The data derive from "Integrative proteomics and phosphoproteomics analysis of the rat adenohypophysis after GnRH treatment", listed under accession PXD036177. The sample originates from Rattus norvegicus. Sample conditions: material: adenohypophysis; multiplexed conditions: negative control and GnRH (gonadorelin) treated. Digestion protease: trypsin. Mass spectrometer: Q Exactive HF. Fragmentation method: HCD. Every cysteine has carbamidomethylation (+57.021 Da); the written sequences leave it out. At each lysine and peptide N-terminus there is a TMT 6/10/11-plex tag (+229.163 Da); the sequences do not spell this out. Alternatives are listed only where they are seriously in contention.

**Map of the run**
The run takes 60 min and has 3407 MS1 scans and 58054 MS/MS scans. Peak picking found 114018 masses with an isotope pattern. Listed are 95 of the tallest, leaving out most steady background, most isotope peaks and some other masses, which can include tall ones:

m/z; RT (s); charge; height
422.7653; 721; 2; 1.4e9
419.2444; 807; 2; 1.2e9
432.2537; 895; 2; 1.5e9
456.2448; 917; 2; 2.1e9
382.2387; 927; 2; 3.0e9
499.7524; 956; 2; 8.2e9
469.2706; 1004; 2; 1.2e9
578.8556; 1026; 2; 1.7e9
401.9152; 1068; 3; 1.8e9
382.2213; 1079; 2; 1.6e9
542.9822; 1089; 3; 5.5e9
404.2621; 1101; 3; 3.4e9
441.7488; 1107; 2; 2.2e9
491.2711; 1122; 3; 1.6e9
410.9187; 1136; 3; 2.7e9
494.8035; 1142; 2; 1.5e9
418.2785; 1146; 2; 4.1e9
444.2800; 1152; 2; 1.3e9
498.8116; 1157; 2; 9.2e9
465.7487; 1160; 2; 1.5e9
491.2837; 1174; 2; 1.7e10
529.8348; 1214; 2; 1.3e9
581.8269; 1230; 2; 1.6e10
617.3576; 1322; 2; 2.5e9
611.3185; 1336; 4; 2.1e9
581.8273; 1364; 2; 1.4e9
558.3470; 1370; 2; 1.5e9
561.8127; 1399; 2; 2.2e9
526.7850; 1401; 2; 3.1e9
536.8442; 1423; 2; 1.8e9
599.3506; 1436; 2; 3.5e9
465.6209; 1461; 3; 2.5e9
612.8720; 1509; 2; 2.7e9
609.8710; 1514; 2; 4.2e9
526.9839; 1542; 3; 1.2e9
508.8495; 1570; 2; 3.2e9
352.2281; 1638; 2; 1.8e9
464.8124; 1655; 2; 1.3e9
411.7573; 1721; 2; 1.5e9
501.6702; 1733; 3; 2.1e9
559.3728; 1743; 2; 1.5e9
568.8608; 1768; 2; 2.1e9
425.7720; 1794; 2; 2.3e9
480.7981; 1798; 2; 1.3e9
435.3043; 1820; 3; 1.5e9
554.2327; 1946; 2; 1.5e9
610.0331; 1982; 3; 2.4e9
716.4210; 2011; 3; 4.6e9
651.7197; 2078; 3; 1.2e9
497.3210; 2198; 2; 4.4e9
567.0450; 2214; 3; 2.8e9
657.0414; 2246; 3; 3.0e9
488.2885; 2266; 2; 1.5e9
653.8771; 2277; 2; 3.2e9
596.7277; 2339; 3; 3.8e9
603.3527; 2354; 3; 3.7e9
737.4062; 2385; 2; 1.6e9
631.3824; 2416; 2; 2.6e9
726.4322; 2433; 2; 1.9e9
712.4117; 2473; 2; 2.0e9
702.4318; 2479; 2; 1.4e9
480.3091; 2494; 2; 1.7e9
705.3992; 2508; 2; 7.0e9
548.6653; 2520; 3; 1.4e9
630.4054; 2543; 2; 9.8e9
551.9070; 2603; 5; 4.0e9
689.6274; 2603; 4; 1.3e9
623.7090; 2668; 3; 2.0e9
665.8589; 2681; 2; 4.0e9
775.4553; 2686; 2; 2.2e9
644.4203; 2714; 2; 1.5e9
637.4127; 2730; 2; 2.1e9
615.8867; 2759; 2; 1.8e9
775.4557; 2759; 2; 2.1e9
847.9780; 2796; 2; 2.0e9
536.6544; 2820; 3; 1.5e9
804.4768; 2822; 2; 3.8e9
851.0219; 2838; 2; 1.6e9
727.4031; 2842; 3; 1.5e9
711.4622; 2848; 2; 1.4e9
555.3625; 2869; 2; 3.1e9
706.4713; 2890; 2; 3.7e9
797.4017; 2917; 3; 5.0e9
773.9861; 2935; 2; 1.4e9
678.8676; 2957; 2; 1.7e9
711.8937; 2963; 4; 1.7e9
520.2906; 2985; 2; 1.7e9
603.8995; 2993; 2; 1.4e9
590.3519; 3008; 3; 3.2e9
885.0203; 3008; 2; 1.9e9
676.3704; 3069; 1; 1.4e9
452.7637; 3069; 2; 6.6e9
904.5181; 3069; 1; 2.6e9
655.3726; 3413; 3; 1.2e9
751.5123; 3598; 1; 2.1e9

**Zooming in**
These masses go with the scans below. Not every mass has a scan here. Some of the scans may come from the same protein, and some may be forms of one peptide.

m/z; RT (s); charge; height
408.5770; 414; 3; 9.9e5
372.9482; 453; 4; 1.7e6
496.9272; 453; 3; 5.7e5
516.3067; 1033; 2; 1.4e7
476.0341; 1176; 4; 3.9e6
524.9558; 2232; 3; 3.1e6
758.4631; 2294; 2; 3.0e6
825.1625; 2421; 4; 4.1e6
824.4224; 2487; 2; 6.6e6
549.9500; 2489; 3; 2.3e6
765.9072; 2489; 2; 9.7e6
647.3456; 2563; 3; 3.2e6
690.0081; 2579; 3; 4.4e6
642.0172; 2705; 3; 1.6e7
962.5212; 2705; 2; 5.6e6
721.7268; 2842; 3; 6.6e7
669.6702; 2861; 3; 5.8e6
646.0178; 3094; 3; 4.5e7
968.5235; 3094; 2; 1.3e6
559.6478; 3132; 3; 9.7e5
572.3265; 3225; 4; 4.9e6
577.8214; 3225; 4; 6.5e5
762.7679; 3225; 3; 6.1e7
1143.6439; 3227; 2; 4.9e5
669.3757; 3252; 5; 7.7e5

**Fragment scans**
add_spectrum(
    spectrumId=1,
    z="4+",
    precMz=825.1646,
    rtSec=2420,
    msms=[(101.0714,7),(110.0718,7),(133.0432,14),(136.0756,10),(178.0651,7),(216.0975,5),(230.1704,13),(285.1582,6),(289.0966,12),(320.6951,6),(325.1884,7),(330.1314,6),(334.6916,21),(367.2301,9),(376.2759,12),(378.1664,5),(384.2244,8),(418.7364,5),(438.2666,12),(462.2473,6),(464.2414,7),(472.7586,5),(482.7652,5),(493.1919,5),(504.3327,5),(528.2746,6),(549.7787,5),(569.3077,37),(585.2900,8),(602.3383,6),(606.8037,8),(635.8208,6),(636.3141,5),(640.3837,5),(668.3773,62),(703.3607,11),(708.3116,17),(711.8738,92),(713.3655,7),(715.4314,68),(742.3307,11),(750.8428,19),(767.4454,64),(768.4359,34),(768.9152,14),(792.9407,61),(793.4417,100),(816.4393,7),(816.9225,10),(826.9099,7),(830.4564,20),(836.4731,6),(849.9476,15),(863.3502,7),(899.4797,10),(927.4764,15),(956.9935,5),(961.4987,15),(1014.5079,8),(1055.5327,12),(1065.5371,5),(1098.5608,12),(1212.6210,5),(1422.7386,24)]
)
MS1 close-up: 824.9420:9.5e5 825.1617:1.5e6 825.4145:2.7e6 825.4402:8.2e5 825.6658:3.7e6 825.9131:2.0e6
Fragment ions:
376.2759 → y1
504.3327 → y2
715.4314 → y4
830.4564 → y5
961.4987 → y6
1098.5608 → y7
549.7787 → y7²⁺
606.8037 → y8²⁺
1422.7386 → y10
711.8738 → y10²⁺
849.9476 → y12²⁺
899.4797 → y13²⁺
956.9935 → y14²⁺
1014.5079 → y15²⁺
367.2301 → b1
438.2666 → b2
569.3077 → b3
285.1582 → b3²⁺
668.3773 → b4
334.6916 → b4²⁺
767.4454 → b5
384.2244 → b5²⁺
927.4764 → b6
464.2414 → b6²⁺
1055.5327 → b7
528.2746 → b7²⁺
585.2900 → b8²⁺
635.8208 → b9²⁺
750.8428 → b11²⁺
703.3607 → y10-NH3²⁺
742.3307 → b11-NH3²⁺
640.3837 → a4
216.0975 → int NT
289.0966 → int CQ
325.1884 → int PLN
330.1314 → int DDV
378.1664 → int DVY
462.2473 → int PLNH
493.1919 → int DDVY
708.3116 → int PLNHMD
101.0714 → immonium Q
110.0718 → immonium H
133.0432 → immonium C(cam)
136.0756 → immonium Y
230.1704 → tag ion
Top candidate: HAMVVCQNTDDVYIPLNHMDPNQK
Chance of being right: 99%
From: 2-oxoadipate dehydrogenase complex component E1 (Dhtkd1, Q4KLP0)

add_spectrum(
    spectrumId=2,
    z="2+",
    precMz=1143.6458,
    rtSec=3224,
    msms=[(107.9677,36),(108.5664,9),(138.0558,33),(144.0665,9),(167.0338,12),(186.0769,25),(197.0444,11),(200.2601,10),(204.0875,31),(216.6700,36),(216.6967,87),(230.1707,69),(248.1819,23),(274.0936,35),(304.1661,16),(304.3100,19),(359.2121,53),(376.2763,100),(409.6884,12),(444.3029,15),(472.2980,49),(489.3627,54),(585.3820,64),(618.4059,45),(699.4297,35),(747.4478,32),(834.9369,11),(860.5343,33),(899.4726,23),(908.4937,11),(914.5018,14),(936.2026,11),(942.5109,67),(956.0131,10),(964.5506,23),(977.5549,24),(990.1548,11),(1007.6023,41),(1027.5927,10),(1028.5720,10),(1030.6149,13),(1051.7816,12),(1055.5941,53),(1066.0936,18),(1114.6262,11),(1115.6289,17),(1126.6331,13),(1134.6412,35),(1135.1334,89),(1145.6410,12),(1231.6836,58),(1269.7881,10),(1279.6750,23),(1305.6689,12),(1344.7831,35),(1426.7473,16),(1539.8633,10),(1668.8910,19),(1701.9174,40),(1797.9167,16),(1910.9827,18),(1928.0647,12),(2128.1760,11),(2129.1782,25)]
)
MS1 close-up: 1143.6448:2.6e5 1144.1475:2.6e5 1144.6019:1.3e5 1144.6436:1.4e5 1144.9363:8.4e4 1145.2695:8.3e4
Fragment ions:
376.2763 → y1
489.3627 → y2
618.4059 → y3
747.4478 → y4
860.5343 → y5
1007.6023 → y6
1231.6836 → y8
1344.7831 → y9
1701.9174 → y12
1928.0647 → y14
964.5506 → y14²⁺
359.2121 → b1
472.2980 → b2
585.3820 → b3
699.4297 → b4
942.5109 → b6
1055.5941 → b7
1279.6750 → b9
1426.7473 → b10
1539.8633 → b11
1668.8910 → b12
834.9369 → b12²⁺
1797.9167 → b13
899.4726 → b13²⁺
1910.9827 → b14
956.0131 → b14²⁺
1126.6331 → y7-H2O
444.3029 → a2
1134.6412 → p-H2O²⁺
1135.1334 → p-NH3²⁺
230.1707 → tag ion
Top candidate: ELINNELSHFLEEIK
Chance of being right: 99%
From: Protein S100-B (S100b, P04631)

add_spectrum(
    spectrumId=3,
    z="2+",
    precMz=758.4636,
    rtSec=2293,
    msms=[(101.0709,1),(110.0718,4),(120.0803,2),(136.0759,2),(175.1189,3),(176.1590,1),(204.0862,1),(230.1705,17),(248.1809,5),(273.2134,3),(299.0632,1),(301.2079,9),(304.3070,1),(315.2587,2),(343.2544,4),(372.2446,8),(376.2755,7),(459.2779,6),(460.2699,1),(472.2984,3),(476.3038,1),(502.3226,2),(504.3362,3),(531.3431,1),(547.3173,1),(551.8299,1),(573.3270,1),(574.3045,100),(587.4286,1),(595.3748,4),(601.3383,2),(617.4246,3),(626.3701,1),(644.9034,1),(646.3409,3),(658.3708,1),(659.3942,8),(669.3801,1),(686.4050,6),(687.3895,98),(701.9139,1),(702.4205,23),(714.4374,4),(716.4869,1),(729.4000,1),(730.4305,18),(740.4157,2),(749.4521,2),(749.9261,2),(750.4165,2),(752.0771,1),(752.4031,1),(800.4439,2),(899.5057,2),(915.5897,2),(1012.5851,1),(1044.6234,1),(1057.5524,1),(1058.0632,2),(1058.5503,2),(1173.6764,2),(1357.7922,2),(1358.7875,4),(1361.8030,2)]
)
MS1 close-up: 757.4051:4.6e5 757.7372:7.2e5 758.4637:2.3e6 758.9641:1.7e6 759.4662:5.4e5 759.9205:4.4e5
Fragment ions:
376.2755 → y1
504.3362 → y2
617.4246 → y3
915.5897 → y6
1044.6234 → y7
1173.6764 → y8
343.2544 → b1
472.2984 → b2
601.3383 → b3
899.5057 → b6
1012.5851 → b7
315.2587 → a1
749.4521 → p-H2O²⁺
101.0709 → immonium Q
230.1705 → tag ion
Top candidate: LEQ(deam)NLALQK
Chance of being right: 70%
Alternatives: something unlisted [30%]
From: Spectrin, beta, non-erythrocytic 4 (Sptbn4, A0A0G2K677), if the peptide is right

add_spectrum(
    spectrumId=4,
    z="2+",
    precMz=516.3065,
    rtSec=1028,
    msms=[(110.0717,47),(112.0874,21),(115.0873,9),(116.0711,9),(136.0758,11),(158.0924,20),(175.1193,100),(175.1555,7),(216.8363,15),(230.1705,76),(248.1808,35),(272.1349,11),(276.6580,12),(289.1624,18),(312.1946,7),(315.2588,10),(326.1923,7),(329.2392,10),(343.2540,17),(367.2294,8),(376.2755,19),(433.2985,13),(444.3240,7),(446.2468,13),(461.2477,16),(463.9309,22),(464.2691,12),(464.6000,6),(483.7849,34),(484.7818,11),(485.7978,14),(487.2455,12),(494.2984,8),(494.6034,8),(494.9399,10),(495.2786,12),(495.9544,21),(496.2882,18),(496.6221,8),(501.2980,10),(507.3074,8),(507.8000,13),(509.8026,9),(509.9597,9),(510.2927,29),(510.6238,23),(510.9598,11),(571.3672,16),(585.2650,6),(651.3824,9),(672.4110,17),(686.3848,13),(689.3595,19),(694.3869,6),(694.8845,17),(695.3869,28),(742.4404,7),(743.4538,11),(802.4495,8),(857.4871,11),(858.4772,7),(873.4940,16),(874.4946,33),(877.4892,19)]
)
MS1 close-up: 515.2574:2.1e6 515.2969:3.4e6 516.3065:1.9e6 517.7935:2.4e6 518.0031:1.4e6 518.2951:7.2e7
Fragment ions:
175.1193 → y1
289.1624 → y2
461.2477 → y4
689.3595 → y6
343.2540 → b1
571.3672 → b3
672.4110 → b4
743.4538 → b5
857.4871 → b6
158.0924 → y1-NH3
272.1349 → y2-NH3
315.2588 → a1
507.3074 → p-H2O²⁺
507.8000 → p-NH3²⁺
112.0874 → immonium R-NH3
230.1705 → tag ion
Top candidate: IVETANR
Chance of being right: 98%
From: RGD1560158 (Predicted), isoform CRA_b (Ndufaf2, A6I5J8)

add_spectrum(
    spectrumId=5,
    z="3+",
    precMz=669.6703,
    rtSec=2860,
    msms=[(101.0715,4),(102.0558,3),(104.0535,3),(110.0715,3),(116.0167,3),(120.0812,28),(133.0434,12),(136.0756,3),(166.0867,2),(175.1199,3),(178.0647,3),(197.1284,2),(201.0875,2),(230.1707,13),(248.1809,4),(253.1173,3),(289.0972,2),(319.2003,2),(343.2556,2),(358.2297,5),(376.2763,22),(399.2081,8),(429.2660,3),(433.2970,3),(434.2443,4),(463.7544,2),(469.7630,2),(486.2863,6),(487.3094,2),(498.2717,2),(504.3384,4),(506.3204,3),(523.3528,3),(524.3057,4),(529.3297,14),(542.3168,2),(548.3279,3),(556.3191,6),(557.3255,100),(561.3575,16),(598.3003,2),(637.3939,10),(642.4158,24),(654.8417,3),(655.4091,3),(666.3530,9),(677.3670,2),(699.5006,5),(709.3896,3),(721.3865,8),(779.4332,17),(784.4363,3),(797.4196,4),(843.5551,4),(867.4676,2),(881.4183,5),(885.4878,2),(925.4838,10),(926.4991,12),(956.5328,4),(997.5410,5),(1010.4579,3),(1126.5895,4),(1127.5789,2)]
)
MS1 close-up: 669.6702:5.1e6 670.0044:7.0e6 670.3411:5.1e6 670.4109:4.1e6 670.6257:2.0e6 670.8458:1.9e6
Fragment ions:
376.2763 → y1
504.3384 → y2
561.3575 → y3
721.3865 → y4
881.4183 → y5
1010.4579 → y6
343.2556 → b1
506.3204 → b2
666.3530 → b3
779.4332 → b4
926.4991 → b5
997.5410 → b6
1126.5895 → b7
487.3094 → y2-NH3
101.0715 → immonium Q
102.0558 → immonium E
120.0812 → immonium F
133.0434 → immonium C(cam)
136.0756 → immonium Y
230.1707 → tag ion
Top candidate: LYCLFAECCGQK
Chance of being right: 99%
From: Torsin-1A (Tor1a, Q68G38)

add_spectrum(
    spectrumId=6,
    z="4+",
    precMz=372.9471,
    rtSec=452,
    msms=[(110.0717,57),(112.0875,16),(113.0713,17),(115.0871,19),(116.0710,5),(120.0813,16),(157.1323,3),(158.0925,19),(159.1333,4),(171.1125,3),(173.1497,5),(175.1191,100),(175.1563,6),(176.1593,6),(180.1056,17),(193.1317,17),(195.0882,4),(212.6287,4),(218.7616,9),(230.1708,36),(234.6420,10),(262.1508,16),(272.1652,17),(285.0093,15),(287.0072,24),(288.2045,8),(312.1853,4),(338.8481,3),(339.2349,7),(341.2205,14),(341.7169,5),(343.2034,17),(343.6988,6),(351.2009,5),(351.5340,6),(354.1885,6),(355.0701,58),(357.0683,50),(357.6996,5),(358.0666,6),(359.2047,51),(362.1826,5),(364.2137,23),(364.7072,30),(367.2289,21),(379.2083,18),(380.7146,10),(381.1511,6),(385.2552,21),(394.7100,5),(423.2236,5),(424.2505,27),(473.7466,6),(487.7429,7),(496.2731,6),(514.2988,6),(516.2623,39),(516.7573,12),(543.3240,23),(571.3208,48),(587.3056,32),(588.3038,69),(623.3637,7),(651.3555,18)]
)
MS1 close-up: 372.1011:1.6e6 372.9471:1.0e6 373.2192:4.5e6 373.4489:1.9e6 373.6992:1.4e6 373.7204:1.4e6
Fragment ions:
175.1191 → y1
262.1508 → y2
359.2047 → y3
180.1056 → y3²⁺
367.2289 → b1
514.2988 → b2
651.3555 → b3
394.7100 → b4²⁺
423.2236 → b5²⁺
487.7429 → b6²⁺
158.0925 → y1-NH3
339.2349 → a1
623.3637 → a3
381.1511 → int HGEG
110.0717 → immonium H
112.0875 → immonium R-NH3
120.0813 → immonium F
230.1708 → tag ion
Top candidate: HFHHGEGVPSR
Chance of being right: 99%
From: E3 ubiquitin-protein ligase CBL (Cblb, A0A0G2K8K2)

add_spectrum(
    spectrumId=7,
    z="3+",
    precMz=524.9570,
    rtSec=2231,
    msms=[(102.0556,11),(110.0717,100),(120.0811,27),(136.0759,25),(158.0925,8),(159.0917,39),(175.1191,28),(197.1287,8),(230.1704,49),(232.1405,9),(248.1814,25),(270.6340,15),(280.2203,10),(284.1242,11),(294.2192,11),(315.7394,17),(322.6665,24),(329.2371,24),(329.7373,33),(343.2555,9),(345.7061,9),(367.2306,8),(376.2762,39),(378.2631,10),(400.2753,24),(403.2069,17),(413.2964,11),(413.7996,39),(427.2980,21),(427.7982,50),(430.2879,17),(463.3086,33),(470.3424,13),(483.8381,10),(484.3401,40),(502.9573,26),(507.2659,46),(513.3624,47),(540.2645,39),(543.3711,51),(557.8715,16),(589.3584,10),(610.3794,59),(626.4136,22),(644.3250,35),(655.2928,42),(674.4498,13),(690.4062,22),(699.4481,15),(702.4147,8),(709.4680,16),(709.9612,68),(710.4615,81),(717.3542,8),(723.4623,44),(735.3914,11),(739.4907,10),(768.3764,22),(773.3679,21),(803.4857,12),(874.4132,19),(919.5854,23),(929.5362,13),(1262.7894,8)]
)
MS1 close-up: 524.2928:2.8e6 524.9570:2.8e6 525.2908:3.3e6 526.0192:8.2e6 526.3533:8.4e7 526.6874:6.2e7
Fragment ions:
175.1191 → y1
507.2659 → y4
644.3250 → y5
322.6665 → y5²⁺
773.3679 → y6
874.4132 → y7
329.2371 → b1
400.2753 → b2
513.3624 → b3
699.4481 → b4
929.5362 → b6
158.0925 → y1-NH3
102.0556 → immonium E
110.0717 → immonium H
120.0811 → immonium F
159.0917 → immonium W
230.1704 → tag ion
Top candidate: VALWTEHGQFR
Chance of being right: 99%
From: Crystallin beta-gamma domain containing 3 (Crybg3, M0RDY6)

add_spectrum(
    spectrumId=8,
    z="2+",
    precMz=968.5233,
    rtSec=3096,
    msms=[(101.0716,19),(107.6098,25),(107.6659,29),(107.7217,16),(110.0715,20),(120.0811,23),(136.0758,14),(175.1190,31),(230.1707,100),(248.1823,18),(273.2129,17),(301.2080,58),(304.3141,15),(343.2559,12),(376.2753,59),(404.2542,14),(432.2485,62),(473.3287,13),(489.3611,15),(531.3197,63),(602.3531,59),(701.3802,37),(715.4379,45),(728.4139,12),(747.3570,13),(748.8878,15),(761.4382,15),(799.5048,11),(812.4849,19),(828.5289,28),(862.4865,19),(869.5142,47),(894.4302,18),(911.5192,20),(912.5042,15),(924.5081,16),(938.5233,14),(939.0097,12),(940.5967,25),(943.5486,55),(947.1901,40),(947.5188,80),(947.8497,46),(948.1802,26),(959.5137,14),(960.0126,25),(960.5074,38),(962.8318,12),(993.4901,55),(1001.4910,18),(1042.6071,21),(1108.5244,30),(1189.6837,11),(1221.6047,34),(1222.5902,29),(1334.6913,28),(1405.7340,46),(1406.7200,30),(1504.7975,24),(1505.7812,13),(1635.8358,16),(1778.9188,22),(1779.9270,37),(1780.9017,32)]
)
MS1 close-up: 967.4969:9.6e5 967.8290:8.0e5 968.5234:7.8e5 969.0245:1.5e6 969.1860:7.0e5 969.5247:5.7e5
Fragment ions:
175.1190 → y1
747.3570 → y6
894.4302 → y7
993.4901 → y8
1108.5244 → y9
1221.6047 → y10
1334.6913 → y11
1405.7340 → y12
1504.7975 → y13
1635.8358 → y14
301.2080 → b1
432.2485 → b2
531.3197 → b3
602.3531 → b4
715.4379 → b5
828.5289 → b6
943.5486 → b7
1042.6071 → b8
1189.6837 → b9
273.2129 → a1
404.2542 → a2
959.5137 → p-H2O²⁺
960.0126 → p-NH3²⁺
101.0716 → immonium Q
110.0715 → immonium H
120.0811 → immonium F
136.0758 → immonium Y
230.1707 → tag ion
960.5074 → p-NH3²⁺+i
Top candidate: AMVALIDVFHQYSGR
Chance of being right: 99%
From: Protein S100-B (S100b, P04631)

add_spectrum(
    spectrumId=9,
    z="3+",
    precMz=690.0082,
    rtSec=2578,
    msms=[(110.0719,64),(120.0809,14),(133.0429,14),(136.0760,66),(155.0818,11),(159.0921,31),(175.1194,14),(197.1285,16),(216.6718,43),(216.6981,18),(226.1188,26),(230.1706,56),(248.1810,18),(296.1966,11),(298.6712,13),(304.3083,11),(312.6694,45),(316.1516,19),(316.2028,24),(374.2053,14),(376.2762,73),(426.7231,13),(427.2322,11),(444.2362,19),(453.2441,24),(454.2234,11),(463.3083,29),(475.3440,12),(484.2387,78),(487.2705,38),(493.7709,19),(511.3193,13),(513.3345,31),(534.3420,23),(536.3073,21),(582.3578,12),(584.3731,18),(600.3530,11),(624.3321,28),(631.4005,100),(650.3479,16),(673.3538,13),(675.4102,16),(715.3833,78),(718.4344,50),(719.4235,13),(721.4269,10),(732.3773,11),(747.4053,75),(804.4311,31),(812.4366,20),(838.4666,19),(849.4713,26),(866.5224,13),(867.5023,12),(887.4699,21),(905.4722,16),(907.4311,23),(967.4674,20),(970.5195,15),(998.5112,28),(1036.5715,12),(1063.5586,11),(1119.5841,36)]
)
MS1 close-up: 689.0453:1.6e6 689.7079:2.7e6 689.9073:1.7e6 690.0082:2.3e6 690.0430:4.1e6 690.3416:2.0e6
Fragment ions:
376.2762 → y1
536.3073 → y2
650.3479 → y3
747.4053 → y4
374.2053 → y4²⁺
907.4311 → y5
454.2234 → y5²⁺
600.3530 → b4
715.3833 → b5
812.4366 → b6
998.5112 → b7
970.5195 → a7
133.0429 → immonium C(cam)
136.0760 → immonium Y
159.0921 → immonium W
230.1706 → tag ion
Top candidate: LGAEDPWYCPNCK
Chance of being right: 99%
From: Ubiquitin carboxyl-terminal hydrolase 15 (Usp15, Q9R085)
Likely interfering peptide: AADHVEDLPGALSTLSDLHAHK [z=4] - b3 487.2705, y2 513.3345, y3 584.3731, b4 624.3321, y4 721.4269, b7 967.4674, y7 1036.5715

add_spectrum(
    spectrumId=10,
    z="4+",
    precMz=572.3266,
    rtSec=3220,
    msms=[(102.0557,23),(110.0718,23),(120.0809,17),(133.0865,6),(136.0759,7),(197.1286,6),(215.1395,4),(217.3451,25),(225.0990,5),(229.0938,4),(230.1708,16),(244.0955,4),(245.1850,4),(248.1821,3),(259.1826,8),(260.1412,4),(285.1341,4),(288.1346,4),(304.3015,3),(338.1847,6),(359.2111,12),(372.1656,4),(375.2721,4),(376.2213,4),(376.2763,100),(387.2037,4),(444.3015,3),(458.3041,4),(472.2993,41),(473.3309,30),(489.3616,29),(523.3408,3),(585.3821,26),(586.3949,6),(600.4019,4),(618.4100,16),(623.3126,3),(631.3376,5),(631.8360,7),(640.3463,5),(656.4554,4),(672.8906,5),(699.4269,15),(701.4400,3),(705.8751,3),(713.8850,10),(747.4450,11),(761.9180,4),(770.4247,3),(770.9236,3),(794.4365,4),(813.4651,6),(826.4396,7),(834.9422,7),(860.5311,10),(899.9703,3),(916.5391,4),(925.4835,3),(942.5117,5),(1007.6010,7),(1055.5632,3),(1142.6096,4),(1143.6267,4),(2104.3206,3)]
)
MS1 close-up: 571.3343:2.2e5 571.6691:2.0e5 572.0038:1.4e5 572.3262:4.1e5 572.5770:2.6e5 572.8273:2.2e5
The same neutral mass as scan 2, in a different charge state and at about the same time. The peaks in common include scan 2's b6, b12²⁺, y1, y2, y3, y4, y5 and y6.
Fragment ions:
376.2763 → y1
489.3616 → y2
245.1850 → y2²⁺
618.4100 → y3
747.4450 → y4
860.5311 → y5
1007.6010 → y6
672.8906 → y9²⁺
794.4365 → y11²⁺
359.2111 → b1
472.2993 → b2
585.3821 → b3
699.4269 → b4
813.4651 → b5
942.5117 → b6
640.3463 → b9²⁺
713.8850 → b10²⁺
770.4247 → b11²⁺
834.9422 → b12²⁺
600.4019 → y3-H2O
925.4835 → b6-NH3
631.3376 → b9-H2O²⁺
631.8360 → b9-NH3²⁺
761.9180 → b11-NH3²⁺
826.4396 → b12-NH3²⁺
444.3015 → a2
225.0990 → int SH
229.0938 → int NN
244.0955 → int NE
285.1341 → int HF
338.1847 → int LSH
372.1656 → int SHF
102.0557 → immonium E
110.0718 → immonium H
120.0809 → immonium F
230.1708 → tag ion
770.9236 → b11²⁺+i
Top candidate: ELINNELSHFLEEIK
Chance of being right: 99%
From: Protein S100-B (S100b, P04631)

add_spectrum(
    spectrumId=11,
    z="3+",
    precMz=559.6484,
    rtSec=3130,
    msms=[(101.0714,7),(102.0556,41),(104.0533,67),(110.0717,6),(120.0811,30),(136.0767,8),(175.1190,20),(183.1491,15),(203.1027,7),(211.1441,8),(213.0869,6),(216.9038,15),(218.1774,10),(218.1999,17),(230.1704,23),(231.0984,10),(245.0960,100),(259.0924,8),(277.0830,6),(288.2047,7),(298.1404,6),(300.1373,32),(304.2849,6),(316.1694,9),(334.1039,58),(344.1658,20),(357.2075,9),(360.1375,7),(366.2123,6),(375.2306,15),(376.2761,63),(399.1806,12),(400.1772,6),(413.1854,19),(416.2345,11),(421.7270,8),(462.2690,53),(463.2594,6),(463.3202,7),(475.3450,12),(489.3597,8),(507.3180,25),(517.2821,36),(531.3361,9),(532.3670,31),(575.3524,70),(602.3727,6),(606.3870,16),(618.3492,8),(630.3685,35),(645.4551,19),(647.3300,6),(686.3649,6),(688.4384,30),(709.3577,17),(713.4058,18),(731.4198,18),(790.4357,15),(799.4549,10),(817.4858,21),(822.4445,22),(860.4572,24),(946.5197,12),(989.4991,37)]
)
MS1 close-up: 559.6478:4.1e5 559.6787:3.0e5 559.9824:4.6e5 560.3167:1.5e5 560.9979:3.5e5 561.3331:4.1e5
Fragment ions:
175.1190 → y1
288.2047 → y2
375.2306 → y3
462.2690 → y4
575.3524 → y5
688.4384 → y6
817.4858 → y7
946.5197 → y8
416.2345 → b2
517.2821 → b3
630.3685 → b4
731.4198 → b5
860.4572 → b6
989.4991 → b7
713.4058 → b5-H2O
602.3727 → a4
102.0556 → immonium E
230.1704 → tag ion
Top candidate: ADTLTEEILSSIR
Chance of being right: 99%
From: Crystallin beta-gamma domain containing 3 (Crybg3, M0RDY6)

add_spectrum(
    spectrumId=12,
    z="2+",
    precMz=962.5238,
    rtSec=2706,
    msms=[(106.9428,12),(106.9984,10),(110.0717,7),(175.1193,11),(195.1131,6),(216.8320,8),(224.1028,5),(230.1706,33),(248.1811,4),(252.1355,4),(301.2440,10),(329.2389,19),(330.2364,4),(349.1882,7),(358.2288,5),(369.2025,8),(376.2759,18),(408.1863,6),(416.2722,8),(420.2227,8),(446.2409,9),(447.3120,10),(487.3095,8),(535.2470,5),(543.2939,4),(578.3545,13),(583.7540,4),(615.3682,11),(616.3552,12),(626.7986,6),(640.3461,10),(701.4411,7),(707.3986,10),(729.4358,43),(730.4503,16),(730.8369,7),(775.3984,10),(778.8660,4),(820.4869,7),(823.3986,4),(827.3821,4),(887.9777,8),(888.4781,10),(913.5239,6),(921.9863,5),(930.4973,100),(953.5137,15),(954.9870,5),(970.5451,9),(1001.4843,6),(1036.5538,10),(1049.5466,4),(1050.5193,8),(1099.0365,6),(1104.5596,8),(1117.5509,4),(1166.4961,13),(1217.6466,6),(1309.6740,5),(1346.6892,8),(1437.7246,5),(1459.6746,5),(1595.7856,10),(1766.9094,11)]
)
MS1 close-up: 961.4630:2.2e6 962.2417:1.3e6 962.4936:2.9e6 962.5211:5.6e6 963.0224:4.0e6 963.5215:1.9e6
Fragment ions:
376.2759 → y1
447.3120 → y2
578.3545 → y3
707.3986 → y4
820.4869 → y5
1036.5538 → y7
1309.6740 → y9
1437.7246 → y10
1595.7856 → y12
329.2389 → b1
416.2722 → b2
487.3095 → b3
615.3682 → b4
775.3984 → b5
888.4781 → b6
1104.5596 → b8
1217.6466 → b9
1346.6892 → b10
301.2440 → a1
953.5137 → p-H2O²⁺
230.1706 → tag ion
Top candidate: VSAQCLSEIEMAK
Chance of being right: 99%
From: Flotillin-1 (Flot1, Q9Z1E1)
Likely interfering peptide: ELSGLPSGPSVGSGPPPPPPGPPPPPVPTSSGSDDSASR [z=4] - y1 175.1193, y4 420.2227, y5 535.2470, b4 616.3552, b5 729.4358, b7 913.5239, b8 970.5451, y12 1166.4961, y15 1459.6746

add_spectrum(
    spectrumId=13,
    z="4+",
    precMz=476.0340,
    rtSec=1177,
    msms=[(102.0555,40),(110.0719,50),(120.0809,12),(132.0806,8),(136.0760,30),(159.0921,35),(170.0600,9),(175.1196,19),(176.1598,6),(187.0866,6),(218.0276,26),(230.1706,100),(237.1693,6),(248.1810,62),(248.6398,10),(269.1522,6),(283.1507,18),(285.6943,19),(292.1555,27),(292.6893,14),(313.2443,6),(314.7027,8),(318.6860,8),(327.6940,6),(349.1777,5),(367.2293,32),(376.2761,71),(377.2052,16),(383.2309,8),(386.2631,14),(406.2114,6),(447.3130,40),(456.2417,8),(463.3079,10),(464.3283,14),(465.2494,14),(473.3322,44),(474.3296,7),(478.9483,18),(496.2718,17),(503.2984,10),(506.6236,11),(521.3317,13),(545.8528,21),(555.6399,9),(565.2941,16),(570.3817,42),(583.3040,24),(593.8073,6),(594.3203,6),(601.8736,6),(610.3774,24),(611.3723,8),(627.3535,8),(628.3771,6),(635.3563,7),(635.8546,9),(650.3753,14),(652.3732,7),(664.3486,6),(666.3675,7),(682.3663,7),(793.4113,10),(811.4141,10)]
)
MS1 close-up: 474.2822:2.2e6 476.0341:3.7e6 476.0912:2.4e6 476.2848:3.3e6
Fragment ions:
376.2761 → y1
473.3322 → y2
237.1693 → y2²⁺
570.3817 → y3
285.6943 → y3²⁺
464.3283 → y4²⁺
545.8528 → y5²⁺
610.3774 → y6²⁺
367.2293 → b1
496.2718 → b2
248.6398 → b2²⁺
583.3040 → b3
292.1555 → b3²⁺
682.3663 → b4
811.4141 → b5
406.2114 → b5²⁺
666.3675 → b7²⁺
565.2941 → b3-H2O
283.1507 → b3-H2O²⁺
793.4113 → b5-H2O
521.3317 → int YK
650.3753 → int EYK
102.0555 → immonium E
110.0719 → immonium H
136.0760 → immonium Y
230.1706 → tag ion
Top candidate: HESVEYKPPK
Chance of being right: 99%
From: Ubiquitin carboxyl-terminal hydrolase 15 (Usp15, Q9R085)

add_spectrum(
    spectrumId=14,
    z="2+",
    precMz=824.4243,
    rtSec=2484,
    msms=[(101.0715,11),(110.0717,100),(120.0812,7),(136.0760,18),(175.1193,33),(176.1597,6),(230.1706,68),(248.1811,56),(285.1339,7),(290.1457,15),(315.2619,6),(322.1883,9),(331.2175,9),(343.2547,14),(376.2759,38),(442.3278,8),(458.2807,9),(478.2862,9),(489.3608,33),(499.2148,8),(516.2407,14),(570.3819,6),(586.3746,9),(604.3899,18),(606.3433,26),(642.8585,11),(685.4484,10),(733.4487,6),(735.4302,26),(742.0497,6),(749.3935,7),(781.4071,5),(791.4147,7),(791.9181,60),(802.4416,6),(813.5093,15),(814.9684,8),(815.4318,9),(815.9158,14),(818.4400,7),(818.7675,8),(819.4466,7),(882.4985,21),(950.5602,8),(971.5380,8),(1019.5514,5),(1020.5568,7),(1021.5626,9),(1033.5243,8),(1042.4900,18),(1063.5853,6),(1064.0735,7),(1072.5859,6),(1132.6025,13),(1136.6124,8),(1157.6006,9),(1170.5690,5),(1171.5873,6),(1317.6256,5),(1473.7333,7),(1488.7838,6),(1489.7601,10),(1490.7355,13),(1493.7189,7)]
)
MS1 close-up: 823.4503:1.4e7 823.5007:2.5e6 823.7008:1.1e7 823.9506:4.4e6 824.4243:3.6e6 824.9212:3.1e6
Fragment ions:
175.1193 → y1
290.1457 → y2
516.2407 → y4
1042.4900 → y9
1170.5690 → y10
1317.6256 → y11
331.2175 → b1
478.2862 → b2
606.3433 → b3
1033.5243 → b7
1132.6025 → b8
1473.7333 → b11
499.2148 → y4-NH3
815.9158 → p-NH3²⁺
101.0715 → immonium Q
120.0812 → immonium F
230.1706 → tag ion
Top candidate: TFQPGSWVPEDR
Chance of being right: 99%
From: RGD1560158 (Predicted), isoform CRA_b (Ndufaf2, A6I5J8)

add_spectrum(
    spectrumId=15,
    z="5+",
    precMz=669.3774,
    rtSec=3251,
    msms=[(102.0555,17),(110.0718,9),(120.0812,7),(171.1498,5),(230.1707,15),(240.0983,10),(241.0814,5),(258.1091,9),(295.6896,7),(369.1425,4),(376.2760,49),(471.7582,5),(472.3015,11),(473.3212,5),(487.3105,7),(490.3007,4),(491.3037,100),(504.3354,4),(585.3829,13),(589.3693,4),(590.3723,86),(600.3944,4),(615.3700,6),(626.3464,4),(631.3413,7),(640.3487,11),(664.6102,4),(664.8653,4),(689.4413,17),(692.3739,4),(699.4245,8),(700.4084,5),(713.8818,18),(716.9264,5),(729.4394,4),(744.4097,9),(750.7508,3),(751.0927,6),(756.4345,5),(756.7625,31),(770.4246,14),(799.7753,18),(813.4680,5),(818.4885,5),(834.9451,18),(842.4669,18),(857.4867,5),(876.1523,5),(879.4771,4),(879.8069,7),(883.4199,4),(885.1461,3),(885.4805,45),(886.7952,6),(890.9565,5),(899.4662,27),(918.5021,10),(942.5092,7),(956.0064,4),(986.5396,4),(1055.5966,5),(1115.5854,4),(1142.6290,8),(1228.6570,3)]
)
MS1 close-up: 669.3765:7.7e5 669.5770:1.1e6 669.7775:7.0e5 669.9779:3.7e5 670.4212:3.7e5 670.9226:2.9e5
Relative to scan 10, the neutral mass is about 1056.57 Da heavier. The peaks in common include that scan's b4, b5, b6, b9²⁺, b10²⁺, b11²⁺, b12²⁺ and y1.
Fragment ions:
376.2760 → y1
491.3037 → y2
590.3723 → y3
295.6896 → y3²⁺
689.4413 → y4
818.4885 → y5
716.9264 → y8²⁺
472.3015 → b2
585.3829 → b3
699.4245 → b4
813.4680 → b5
942.5092 → b6
1055.5966 → b7
1142.6290 → b8
640.3487 → b9²⁺
713.8818 → b10²⁺
770.4246 → b11²⁺
834.9451 → b12²⁺
899.4662 → b13²⁺
956.0064 → b14²⁺
756.7625 → b15³⁺
799.7753 → b16³⁺
842.4669 → b17³⁺
885.4805 → b18³⁺
918.5021 → b19³⁺
631.3413 → b9-H2O²⁺
890.9565 → b13-NH3²⁺
240.0983 → int EQ-H2O
258.1091 → int EQ
487.3105 → int KE
600.3944 → int EIK
615.3700 → int KEQ
729.4394 → int EEIK
744.4097 → int KEQE
102.0555 → immonium E
110.0718 → immonium H
120.0812 → immonium F
230.1707 → tag ion
Top candidate: ELINNELSHFLEEIKEQEVVDK
Chance of being right: 99%
From: Protein S100-B (S100b, P04631)

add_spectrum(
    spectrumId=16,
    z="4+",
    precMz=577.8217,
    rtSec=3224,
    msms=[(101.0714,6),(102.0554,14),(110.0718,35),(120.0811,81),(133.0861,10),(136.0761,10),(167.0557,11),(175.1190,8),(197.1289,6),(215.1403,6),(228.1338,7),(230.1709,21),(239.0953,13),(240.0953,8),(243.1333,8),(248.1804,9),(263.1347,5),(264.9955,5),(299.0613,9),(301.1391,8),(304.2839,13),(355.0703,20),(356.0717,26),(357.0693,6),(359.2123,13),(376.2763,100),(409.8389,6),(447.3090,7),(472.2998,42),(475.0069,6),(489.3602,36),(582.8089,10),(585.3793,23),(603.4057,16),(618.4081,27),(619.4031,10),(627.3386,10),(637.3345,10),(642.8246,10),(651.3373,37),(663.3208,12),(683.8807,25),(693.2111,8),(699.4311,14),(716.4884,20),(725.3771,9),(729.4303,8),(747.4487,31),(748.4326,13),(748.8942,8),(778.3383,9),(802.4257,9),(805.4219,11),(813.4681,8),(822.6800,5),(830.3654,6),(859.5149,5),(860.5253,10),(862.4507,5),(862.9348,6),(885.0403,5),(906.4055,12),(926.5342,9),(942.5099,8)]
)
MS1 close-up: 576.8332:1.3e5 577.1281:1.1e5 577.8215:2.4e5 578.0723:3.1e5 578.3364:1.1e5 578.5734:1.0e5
Fragment ions: none made
Top candidate: none found

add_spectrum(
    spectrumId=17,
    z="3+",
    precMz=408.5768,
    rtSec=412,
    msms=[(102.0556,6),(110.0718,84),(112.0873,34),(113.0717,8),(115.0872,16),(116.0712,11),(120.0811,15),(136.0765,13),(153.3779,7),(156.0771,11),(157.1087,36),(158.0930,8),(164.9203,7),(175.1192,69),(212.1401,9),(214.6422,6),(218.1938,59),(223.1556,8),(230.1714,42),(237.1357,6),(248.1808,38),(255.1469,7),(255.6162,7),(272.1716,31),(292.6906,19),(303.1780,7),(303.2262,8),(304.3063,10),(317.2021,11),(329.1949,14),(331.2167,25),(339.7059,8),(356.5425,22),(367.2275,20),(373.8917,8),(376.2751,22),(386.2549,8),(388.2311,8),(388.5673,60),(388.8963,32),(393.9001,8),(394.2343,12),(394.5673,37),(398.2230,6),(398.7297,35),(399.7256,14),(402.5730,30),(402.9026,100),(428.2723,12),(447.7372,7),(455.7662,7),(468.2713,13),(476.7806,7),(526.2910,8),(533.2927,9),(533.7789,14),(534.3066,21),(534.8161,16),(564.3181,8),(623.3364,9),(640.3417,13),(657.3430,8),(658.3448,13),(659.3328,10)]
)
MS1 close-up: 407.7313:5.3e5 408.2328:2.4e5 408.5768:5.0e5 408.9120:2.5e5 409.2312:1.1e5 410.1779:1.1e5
Fragment ions:
175.1192 → y1
272.1716 → y2
214.6422 → y3²⁺
331.2167 → b1
428.2723 → b2
292.6906 → b3²⁺
398.7297 → b5²⁺
476.7806 → b6²⁺
157.1087 → y1-H2O
158.0930 → y1-NH3
255.1469 → y2-NH3
623.3364 → y5-NH3
468.2713 → b6-NH3²⁺
303.2262 → a1
402.5730 → p-H2O³⁺
402.9026 → p-NH3³⁺
112.0873 → immonium R-NH3
230.1714 → tag ion
Top candidate: TPRPDRPR
Chance of being right: 99%
From: Spectrin, beta, non-erythrocytic 4 (Sptbn4, A0A0G2K677)

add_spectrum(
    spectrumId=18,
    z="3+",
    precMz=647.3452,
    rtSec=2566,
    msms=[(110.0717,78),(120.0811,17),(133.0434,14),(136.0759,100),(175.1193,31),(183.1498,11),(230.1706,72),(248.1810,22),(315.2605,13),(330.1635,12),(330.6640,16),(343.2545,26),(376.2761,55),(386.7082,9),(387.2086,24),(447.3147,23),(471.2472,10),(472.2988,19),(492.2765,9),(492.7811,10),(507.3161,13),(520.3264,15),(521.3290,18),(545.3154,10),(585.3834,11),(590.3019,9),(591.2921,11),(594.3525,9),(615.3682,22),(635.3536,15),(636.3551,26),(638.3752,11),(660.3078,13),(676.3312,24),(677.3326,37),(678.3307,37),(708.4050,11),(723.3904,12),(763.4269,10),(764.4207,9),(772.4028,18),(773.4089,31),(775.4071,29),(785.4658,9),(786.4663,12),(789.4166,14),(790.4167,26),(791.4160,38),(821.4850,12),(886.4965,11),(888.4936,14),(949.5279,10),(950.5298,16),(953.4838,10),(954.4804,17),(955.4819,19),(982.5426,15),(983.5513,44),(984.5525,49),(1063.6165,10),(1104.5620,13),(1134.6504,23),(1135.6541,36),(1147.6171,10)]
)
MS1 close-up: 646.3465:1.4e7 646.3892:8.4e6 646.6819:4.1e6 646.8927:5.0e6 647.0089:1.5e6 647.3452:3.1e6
Relative to scan 12, the neutral mass is about 15.98 Da heavier. Recurring here: scan 12's b4, b5, b6, b8, y1 and y2. Shifted by that mass: that scan's y4 to 723.3904.
Fragment ions:
376.2761 → y1
447.3147 → y2
594.3525 → y3
723.3904 → y4
615.3682 → b4
775.4071 → b5
888.4936 → b6
1104.5620 → b8
1147.6171 → y8-H2O
133.0434 → immonium C(cam)
230.1706 → tag ion
Top candidate: VSAQCLSEIEM(ox)AK
Chance of being right: 90%
From: Flotillin-1 (Flot1, Q9Z1E1)

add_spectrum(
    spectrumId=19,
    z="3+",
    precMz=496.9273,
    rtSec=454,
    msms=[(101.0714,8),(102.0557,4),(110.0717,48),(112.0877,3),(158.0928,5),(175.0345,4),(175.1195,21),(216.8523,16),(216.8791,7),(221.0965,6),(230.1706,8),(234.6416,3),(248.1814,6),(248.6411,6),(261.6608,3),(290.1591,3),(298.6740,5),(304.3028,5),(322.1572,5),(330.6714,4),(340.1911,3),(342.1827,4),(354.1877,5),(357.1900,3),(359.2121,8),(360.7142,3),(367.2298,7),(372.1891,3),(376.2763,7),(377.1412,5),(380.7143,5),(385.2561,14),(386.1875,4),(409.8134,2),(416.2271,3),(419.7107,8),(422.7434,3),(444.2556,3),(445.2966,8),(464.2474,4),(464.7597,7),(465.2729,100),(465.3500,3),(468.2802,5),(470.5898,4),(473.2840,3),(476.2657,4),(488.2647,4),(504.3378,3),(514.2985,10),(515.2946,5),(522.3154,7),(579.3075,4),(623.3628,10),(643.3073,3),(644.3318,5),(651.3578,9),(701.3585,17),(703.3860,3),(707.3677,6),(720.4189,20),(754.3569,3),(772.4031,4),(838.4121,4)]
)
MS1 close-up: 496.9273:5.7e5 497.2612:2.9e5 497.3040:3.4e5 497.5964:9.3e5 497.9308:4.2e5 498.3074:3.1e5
The same neutral mass as scan 6, at another charge and at about the same time. The peaks in common include that scan's b1, b2, b3 and y1.
Fragment ions:
175.1195 → y1
515.2946 → y5
644.3318 → y6
701.3585 → y7
838.4121 → y8
419.7107 → y8²⁺
367.2298 → b1
514.2985 → b2
651.3578 → b3
158.0928 → y1-NH3
623.3628 → a3
102.0557 → immonium E
110.0717 → immonium H
112.0877 → immonium R-NH3
230.1706 → tag ion
Top candidate: HFHHGEGVPSR
Chance of being right: 99%
From: E3 ubiquitin-protein ligase CBL (Cblb, A0A0G2K8K2)

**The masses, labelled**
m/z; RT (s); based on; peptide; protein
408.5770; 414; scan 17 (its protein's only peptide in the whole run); TPRPDRPR; Sptbn4 (rests on one peptide)
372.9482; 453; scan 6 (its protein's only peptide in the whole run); HFHHGEGVPSR; Cblb (rests on one peptide)
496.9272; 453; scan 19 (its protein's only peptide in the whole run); HFHHGEGVPSR; Cblb (rests on one peptide)
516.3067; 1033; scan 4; IVETANR; Ndufaf2
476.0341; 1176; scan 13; HESVEYKPPK; Usp15
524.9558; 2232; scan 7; VALWTEHGQFR; Crybg3
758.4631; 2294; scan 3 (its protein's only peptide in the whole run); LEQ(deam)NLALQK (uncertain); Sptbn4, if the peptide is right (rests on one peptide)
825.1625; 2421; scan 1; HAMVVCQNTDDVYIPLNHMDPNQK; Dhtkd1
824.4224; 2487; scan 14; TFQPGSWVPEDR; Ndufaf2
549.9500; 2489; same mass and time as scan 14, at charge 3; TFQPGSWVPEDR; Ndufaf2
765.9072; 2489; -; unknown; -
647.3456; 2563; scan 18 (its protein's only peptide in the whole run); VSAQCLSEIEM(ox)AK; Flot1 (rests on one peptide)
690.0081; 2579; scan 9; LGAEDPWYCPNCK; Usp15
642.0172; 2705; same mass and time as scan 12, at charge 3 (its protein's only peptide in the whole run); VSAQCLSEIEMAK; Flot1 (rests on one peptide)
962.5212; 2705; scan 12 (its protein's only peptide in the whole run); VSAQCLSEIEMAK; Flot1 (rests on one peptide)
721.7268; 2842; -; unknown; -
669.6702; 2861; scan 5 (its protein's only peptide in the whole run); LYCLFAECCGQK; Tor1a (rests on one peptide)
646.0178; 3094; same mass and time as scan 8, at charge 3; AMVALIDVFHQYSGR; S100b
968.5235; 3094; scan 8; AMVALIDVFHQYSGR; S100b
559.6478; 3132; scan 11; ADTLTEEILSSIR; Crybg3
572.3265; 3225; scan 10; ELINNELSHFLEEIK; S100b
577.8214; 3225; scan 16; unknown; -
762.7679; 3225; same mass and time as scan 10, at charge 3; ELINNELSHFLEEIK; S100b
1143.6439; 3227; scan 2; ELINNELSHFLEEIK; S100b
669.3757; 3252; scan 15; ELINNELSHFLEEIKEQEVVDK; S100b

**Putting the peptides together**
- Scans 2, 8, 10 and 15: 3 peptides of Protein S100-B (S100b, P04631). These scans cover residues 7-21 and 35-56 of its 92 residues.
- Scans 4 and 14: 2 peptides of RGD1560158 (Predicted), isoform CRA_b (Ndufaf2, A6I5J8). These scans cover residues 51-57 and 152-163 of its 166 residues.
- Scans 7 and 11: 2 peptides of Crystallin beta-gamma domain containing 3 (Crybg3, M0RDY6). These scans cover residues 1179-1191 and 2889-2899 of its 2952 residues.
- Scans 9 and 13: 2 peptides of Ubiquitin carboxyl-terminal hydrolase 15 (Usp15, Q9R085). These scans cover residues 744-753 and 772-784 of its 952 residues.